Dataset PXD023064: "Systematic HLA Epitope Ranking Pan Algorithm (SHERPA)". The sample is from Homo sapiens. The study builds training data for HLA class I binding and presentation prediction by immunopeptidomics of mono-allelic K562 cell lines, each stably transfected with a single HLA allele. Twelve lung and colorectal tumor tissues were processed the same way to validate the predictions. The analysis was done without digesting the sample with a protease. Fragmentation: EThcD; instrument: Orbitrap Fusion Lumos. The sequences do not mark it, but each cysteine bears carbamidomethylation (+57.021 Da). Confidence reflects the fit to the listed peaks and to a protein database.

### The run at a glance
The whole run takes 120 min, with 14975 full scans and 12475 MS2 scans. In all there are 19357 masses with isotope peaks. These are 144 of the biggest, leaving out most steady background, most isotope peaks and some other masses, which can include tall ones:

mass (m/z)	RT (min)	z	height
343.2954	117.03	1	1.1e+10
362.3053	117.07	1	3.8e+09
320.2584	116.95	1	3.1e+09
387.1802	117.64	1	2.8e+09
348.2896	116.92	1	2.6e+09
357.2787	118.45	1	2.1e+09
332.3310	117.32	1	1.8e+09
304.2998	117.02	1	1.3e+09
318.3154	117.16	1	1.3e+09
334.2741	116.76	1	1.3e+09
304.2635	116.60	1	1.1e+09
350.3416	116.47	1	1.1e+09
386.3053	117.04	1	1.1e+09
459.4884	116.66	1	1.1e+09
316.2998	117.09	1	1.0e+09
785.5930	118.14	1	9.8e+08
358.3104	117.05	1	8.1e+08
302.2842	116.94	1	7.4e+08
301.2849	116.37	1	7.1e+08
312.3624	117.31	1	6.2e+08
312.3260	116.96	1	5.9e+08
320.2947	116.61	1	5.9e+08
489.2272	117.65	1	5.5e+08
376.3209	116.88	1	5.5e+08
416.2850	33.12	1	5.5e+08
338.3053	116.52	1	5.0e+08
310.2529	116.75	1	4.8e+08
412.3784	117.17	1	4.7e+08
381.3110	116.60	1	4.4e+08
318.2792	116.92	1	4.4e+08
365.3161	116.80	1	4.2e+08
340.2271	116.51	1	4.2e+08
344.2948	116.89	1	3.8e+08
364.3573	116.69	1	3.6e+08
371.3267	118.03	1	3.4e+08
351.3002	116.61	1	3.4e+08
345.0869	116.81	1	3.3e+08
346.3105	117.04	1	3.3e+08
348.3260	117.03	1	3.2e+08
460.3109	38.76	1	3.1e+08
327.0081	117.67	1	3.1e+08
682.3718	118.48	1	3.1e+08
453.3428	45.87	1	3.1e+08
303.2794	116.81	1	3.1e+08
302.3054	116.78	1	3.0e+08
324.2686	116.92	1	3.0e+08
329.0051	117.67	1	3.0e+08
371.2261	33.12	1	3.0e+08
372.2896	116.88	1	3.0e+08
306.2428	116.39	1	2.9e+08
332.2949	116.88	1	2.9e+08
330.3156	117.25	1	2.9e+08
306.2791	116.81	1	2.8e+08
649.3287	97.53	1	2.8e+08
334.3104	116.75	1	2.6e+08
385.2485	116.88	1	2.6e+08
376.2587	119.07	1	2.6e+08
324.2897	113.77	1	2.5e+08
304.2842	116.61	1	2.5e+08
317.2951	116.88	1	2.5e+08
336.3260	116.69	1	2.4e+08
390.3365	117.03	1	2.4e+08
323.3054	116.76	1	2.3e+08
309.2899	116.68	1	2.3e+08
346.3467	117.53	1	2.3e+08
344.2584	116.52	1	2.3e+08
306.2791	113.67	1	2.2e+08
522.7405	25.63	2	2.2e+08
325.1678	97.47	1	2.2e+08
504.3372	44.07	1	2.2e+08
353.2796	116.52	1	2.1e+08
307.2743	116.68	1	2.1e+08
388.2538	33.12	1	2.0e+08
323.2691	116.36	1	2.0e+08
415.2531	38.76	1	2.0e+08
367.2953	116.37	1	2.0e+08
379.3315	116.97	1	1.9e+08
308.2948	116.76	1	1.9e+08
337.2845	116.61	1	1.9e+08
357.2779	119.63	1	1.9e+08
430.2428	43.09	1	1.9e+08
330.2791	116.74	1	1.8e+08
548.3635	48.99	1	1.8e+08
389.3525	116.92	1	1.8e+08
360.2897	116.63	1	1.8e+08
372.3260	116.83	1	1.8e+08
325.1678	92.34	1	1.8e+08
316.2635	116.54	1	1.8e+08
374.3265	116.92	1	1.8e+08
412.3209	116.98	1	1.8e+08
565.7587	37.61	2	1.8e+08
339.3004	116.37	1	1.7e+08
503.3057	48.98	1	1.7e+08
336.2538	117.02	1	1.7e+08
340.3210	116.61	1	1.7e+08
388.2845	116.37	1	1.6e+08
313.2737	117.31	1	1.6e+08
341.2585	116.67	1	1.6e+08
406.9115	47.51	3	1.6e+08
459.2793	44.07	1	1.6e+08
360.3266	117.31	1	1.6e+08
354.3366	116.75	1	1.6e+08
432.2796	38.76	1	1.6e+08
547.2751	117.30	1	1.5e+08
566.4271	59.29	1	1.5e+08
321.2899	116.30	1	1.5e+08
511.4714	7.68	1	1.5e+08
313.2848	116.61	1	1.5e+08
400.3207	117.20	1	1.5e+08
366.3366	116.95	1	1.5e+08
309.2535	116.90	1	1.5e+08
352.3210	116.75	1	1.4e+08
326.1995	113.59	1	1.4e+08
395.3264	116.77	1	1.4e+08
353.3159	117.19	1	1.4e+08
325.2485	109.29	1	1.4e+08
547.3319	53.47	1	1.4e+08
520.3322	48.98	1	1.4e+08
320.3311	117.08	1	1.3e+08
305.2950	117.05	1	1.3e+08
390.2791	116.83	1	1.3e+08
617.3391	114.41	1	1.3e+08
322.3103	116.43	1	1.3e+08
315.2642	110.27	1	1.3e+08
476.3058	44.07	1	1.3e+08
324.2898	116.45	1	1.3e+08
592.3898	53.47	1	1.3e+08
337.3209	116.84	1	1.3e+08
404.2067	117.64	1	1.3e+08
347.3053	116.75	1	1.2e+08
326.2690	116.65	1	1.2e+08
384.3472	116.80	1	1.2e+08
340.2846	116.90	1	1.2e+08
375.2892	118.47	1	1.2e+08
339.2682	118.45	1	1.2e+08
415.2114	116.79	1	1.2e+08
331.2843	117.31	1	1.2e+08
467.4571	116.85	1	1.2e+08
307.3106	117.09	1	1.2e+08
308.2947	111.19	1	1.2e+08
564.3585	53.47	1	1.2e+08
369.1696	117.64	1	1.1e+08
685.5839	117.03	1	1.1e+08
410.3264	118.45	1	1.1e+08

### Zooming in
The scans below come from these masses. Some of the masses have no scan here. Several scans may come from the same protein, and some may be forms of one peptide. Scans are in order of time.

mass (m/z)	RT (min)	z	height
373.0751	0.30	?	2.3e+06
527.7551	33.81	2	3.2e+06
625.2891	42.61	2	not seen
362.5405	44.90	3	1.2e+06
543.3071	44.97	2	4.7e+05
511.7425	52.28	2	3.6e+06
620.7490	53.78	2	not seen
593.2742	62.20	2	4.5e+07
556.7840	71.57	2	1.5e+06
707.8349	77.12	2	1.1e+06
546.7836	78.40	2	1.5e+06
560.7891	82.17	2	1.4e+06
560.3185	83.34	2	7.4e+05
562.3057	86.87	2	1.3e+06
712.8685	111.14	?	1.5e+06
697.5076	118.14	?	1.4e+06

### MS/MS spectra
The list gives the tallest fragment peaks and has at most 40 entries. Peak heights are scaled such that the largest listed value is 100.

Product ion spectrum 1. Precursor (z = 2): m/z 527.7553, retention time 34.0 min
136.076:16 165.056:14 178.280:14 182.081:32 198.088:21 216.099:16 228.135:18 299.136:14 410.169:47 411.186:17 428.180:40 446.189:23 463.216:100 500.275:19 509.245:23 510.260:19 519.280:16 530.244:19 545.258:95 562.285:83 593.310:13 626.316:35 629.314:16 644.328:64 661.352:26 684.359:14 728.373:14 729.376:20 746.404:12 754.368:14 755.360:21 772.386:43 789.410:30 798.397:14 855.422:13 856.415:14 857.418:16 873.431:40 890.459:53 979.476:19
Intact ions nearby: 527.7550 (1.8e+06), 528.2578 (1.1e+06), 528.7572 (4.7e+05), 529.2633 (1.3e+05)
Peptide candidates:
* ETNTVVQTY (prob. 99%)
Interpreted peaks: 463.216 = c4 | 545.258 = b5 | 562.285 = c5 | 644.328 = b6 | 890.459 = c8 | 772.386 = b7 | 428.180 = b4-H2O | 873.431 = b8 | 626.316 = b6-H2O | 182.081 = y1 | 789.410 = c7 | 661.352 = c6 | 446.189 = b4 | 198.088 = TN-H2O internal | 755.360 = b7-NH3 | 510.260 = y4 | 228.135 = VQ internal | 411.186 = y3 | 136.076 = immonium Y | 216.099 = TN internal | 754.368 = b7-H2O | 856.415 = b8-NH3 | 593.310 = z5 | 855.422 = b8-H2O

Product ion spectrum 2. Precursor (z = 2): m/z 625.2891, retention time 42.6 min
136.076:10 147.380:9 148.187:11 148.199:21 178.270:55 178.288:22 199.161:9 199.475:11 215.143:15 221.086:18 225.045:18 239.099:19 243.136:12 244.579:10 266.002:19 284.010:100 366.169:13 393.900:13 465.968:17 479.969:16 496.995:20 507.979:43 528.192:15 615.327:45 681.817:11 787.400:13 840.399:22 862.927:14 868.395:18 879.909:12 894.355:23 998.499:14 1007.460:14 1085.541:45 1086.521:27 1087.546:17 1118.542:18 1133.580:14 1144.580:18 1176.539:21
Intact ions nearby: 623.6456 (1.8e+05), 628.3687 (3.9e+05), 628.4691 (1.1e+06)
Peptide candidates:
* EIINENGNPSY (prob. 95%)
Interpreted peaks: 615.327 = c5-H | 1085.541 = c10 | 215.143 = a2 | 1007.460 = y9 | 998.499 = c9 | 787.400 = c7 | 366.169 = y3 | 243.136 = b2 | 136.076 = immonium Y

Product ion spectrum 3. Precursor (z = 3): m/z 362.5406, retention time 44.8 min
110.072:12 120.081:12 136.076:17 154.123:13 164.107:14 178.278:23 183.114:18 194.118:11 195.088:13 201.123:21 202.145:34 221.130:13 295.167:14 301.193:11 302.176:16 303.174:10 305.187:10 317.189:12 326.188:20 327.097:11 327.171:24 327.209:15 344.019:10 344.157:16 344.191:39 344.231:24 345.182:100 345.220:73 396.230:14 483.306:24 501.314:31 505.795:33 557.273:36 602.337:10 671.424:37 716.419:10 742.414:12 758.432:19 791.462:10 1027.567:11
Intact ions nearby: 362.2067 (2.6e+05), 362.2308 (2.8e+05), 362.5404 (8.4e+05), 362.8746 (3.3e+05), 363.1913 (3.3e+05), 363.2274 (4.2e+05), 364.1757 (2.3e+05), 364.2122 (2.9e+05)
Peptide candidates:
* EVVRIGHLY (prob. 98%)
Interpreted peaks: 671.424 = c6 | 501.314 = c4 | 201.123 = a2 | 758.432 = y6 | 136.076 = immonium Y | 396.230 = b7²⁺ | 295.167 = y2 | 110.072 = immonium H | 742.414 = z6 | 602.337 = y5 | 791.462 = b7

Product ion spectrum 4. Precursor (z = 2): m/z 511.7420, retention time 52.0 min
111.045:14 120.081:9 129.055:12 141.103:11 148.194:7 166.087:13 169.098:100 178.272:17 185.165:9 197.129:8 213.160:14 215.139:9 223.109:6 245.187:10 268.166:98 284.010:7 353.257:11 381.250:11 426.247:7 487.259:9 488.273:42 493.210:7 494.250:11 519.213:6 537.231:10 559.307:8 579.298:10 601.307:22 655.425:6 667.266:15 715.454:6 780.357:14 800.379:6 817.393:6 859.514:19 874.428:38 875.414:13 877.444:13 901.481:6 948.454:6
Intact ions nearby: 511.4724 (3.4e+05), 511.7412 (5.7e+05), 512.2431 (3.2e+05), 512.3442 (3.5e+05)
Peptide candidates:
* EIIDNSQGF (prob. 99%)
Interpreted peaks: 488.273 = c4 | 874.428 = c8 | 601.307 = c5-H | 667.266 = y6 | 780.357 = y7 | 166.087 = y1 | 537.231 = z5+H | 215.139 = a2 | 120.081 = immonium F | 800.379 = b7 | 223.109 = y2

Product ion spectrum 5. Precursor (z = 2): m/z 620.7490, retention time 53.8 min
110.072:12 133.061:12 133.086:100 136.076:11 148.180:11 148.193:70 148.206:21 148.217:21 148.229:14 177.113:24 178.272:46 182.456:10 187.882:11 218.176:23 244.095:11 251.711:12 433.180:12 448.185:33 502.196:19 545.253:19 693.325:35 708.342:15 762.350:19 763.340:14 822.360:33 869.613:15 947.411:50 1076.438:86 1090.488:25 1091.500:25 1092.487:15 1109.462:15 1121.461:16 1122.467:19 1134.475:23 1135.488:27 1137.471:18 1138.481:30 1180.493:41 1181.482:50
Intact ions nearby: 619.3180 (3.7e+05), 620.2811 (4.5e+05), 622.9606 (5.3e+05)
Peptide candidates:
* DQCEFLHEY (prob. 99%)
Interpreted peaks: 947.411 = c7 | 693.325 = z5+H | 448.185 = y3 | 545.253 = z4 | 1109.462 = z8 | 708.342 = y5 | 110.072 = immonium H | 133.061 = c1 | 136.076 = immonium Y | 244.095 = b2

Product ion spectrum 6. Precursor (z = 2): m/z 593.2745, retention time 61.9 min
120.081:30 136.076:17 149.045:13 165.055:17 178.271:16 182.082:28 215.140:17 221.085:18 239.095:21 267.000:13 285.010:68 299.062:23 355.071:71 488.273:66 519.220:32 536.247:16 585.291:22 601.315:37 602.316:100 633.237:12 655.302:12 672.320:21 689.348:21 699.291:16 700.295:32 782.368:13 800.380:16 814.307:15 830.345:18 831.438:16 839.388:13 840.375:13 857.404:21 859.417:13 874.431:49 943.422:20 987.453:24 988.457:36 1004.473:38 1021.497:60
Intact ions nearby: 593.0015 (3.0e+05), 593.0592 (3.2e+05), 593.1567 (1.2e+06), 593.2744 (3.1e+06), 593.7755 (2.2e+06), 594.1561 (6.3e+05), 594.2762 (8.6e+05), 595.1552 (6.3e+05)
Against scan 4, the neutral mass is about 163.06 Da heavier. Shared peaks include that scan's b7, c4 and c8. Shifted by that mass: that scan's y6 to 830.345 (y7 here), y7 to 943.422 (y8 here).
Peptide candidates:
* EIIDNSQGFY (prob. 99%)
Interpreted peaks: 602.316 = c5 | 488.273 = c4 | 1021.497 = c9 | 874.431 = c8 | 1004.473 = b9 | 700.295 = z6+H | 120.081 = immonium F | 182.082 = y1 | 987.453 = b9-NH3 | 585.291 = b5 | 672.320 = b6 | 689.348 = c6 | 857.404 = b8 | 943.422 = y8 | 830.345 = y7 | 215.140 = a2 | 136.076 = immonium Y | 699.291 = z6 | 800.380 = b7 | 814.307 = z7 | 840.375 = b8-NH3 | 782.368 = b7-H2O | 839.388 = b8-H2O | 655.302 = b6-NH3

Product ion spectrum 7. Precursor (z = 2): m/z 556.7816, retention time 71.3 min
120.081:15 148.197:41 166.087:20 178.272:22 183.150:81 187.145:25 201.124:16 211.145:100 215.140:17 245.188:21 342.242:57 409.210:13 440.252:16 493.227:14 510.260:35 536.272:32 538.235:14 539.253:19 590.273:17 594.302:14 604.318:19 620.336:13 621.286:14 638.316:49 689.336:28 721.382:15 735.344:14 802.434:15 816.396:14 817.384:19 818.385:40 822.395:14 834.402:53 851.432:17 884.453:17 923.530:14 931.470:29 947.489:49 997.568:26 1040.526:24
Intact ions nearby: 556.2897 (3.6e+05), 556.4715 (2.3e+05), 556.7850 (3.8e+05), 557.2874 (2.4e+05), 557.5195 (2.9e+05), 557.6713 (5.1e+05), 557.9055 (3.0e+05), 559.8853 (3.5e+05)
Peptide candidates:
* EVYTQGGVIF (prob. 99%)
Interpreted peaks: 834.402 = b8 | 638.316 = c5 | 947.489 = b9 | 510.260 = c4 | 166.087 = y1 | 604.318 = z6 | 817.384 = b8-NH3 | 884.453 = y8 | 851.432 = c8 | 201.124 = a2 | 120.081 = immonium F | 721.382 = y7 | 621.286 = b5 | 493.227 = b4 | 816.396 = b8-H2O | 735.344 = b7 | 409.210 = c3 | 620.336 = y6

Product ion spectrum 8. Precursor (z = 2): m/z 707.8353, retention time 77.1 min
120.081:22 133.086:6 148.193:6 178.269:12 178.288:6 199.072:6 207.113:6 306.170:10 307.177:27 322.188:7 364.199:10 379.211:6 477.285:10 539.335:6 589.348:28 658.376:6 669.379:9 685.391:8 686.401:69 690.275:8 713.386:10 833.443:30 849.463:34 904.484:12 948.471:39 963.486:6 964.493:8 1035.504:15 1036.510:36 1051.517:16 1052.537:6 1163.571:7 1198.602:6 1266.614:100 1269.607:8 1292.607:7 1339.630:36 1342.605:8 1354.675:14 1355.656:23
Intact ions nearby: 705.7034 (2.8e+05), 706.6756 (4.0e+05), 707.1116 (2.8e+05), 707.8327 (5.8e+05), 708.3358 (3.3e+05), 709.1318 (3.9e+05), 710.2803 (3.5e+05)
Peptide candidates:
* ESFSDYPPLGRF (prob. 99%)
Interpreted peaks: 1266.614 = c11 | 686.401 = y6 | 948.471 = z8 | 1036.510 = z9+H | 849.463 = y7 | 833.443 = z7 | 589.348 = y5 | 307.177 = z2+H | 120.081 = immonium F | 1051.517 = y9 | 1035.504 = z9 | 364.199 = z3+H | 477.285 = z4+H | 306.170 = z2 | 669.379 = y6-NH3 | 1269.607 = z11 | 964.493 = y8 | 322.188 = y2 | 199.072 = b2-H2O | 1198.602 = y10 | 379.211 = y3

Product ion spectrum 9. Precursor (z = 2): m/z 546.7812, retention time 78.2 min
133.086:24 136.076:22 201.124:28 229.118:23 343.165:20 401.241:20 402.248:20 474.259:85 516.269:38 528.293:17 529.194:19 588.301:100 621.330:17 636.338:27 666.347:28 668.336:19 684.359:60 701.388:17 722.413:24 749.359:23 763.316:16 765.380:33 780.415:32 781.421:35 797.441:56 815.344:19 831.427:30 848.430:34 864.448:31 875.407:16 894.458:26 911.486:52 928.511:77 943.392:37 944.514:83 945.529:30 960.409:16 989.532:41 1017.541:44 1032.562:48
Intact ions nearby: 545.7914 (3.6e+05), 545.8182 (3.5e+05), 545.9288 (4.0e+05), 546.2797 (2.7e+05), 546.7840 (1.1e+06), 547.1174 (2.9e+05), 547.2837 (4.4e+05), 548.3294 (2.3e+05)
Peptide candidates:
* EVVENLLNY (prob. 99%)
Interpreted peaks: 588.301 = c5 | 474.259 = c4 | 928.511 = c8 | 684.359 = b6 | 797.441 = b7 | 911.486 = b8 | 848.430 = z7 | 765.380 = y6 | 780.415 = b7-NH3 | 864.448 = y7 | 201.124 = a2 | 666.347 = b6-H2O | 636.338 = y5 | 894.458 = b8-NH3 | 749.359 = z6 | 229.118 = b2 | 136.076 = immonium Y | 343.165 = VEN internal | 621.330 = z5+H | 701.388 = c6

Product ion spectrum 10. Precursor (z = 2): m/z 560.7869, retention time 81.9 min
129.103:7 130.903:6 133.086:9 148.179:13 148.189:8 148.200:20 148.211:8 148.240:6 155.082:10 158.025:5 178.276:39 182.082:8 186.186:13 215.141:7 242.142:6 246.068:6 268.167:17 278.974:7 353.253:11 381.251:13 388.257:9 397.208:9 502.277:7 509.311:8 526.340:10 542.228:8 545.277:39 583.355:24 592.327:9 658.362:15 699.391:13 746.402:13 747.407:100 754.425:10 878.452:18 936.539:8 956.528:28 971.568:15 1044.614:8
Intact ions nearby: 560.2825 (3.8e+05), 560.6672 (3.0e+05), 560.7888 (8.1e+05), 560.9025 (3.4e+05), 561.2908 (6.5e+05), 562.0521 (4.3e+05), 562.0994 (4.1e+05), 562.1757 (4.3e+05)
Peptide candidates:
* EIMPGLIQGY (prob. 99%)
Interpreted peaks: 747.407 = y7 | 545.277 = c5 | 956.528 = c9 | 878.452 = y8 | 268.167 = PGL internal | 658.362 = c6 | 381.251 = PGLI internal | 754.425 = b7 | 182.082 = y1 | 509.311 = PGLIQ internal | 215.141 = a2

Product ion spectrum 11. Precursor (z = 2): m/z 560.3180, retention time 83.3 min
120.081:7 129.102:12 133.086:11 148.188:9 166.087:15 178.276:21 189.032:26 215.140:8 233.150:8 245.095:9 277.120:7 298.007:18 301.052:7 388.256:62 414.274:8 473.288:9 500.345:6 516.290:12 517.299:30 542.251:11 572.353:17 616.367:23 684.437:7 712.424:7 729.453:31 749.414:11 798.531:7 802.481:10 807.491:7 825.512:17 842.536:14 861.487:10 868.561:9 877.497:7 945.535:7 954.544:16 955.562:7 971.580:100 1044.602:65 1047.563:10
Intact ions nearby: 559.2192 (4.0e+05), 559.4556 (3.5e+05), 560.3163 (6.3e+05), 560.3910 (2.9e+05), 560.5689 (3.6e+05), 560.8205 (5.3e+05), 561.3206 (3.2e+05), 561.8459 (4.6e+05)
Peptide candidates:
* EIKEVILEF (prob. 99%)
Interpreted peaks: 971.580 = c8 | 388.256 = c3 | 729.453 = c6 | 517.299 = c4 | 616.367 = c5 | 825.512 = b7 | 954.544 = b8 | 166.087 = y1 | 842.536 = c7 | 516.290 = c4-H | 749.414 = y6 | 861.487 = z7 | 215.140 = a2 | 277.120 = y2-H2O | 807.491 = b7-H2O | 120.081 = immonium F | 877.497 = y7 | 712.424 = b6

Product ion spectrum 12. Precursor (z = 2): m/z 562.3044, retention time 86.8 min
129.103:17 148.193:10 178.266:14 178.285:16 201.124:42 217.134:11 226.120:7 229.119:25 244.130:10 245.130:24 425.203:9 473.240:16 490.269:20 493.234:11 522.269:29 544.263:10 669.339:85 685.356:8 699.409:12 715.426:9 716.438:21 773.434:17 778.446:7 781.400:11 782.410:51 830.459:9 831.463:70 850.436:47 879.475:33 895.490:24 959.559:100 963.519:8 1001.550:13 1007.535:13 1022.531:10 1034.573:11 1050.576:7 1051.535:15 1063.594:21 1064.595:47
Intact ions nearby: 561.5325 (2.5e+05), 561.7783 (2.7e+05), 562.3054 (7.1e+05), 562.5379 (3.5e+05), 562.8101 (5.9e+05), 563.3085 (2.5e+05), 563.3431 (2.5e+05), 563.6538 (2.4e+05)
Peptide candidates:
* DIIPFIDKY (prob. 99%)
Interpreted peaks: 959.559 = c8 | 669.339 = z5 | 831.463 = c7 | 782.410 = y6 | 201.124 = a2 | 879.475 = z7 | 522.269 = z4 | 229.119 = b2 | 895.490 = y7 | 245.130 = PF internal | 716.438 = c6 | 473.240 = PFID internal | 699.409 = b6 | 217.134 = PF-CO internal | 244.130 = DK internal | 715.426 = c6-H | 425.203 = y3 | 830.459 = c7-H | 685.356 = y5

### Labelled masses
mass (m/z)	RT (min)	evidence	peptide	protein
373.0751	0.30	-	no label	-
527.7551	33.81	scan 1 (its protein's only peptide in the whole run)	ETNTVVQTY	RFWD3 (rests on one peptide)
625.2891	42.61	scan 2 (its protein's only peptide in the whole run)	EIINENGNPSY	TXNDC12 (rests on one peptide)
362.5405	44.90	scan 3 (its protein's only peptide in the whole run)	EVVRIGHLY	MAGEA12 (rests on one peptide)
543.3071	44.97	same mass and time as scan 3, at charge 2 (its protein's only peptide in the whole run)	EVVRIGHLY	MAGEA12 (rests on one peptide)
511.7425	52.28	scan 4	EIIDNSQGF	PSAT1
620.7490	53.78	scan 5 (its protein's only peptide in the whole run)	DQCEFLHEY	CPSF4 (rests on one peptide)
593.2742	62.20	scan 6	EIIDNSQGFY	PSAT1
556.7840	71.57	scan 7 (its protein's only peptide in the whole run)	EVYTQGGVIF	ERCC4 (rests on one peptide)
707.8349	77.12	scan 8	ESFSDYPPLGRF	EEF1A1 (or a close relative)
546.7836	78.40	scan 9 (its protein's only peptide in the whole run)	EVVENLLNY	NR3C1 (rests on one peptide)
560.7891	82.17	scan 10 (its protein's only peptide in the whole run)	EIMPGLIQGY	CLASP2 (rests on one peptide)
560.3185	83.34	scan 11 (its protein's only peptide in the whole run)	EIKEVILEF	VPS13C (rests on one peptide)
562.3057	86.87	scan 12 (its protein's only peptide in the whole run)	DIIPFIDKY	ASH2L (rests on one peptide)
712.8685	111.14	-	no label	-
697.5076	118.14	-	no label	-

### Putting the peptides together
- Scans 4 and 6: 2 peptides of Phosphoserine aminotransferase (PSAT1, Q9Y617). These scans cover residues 280-289 of its 370 residues.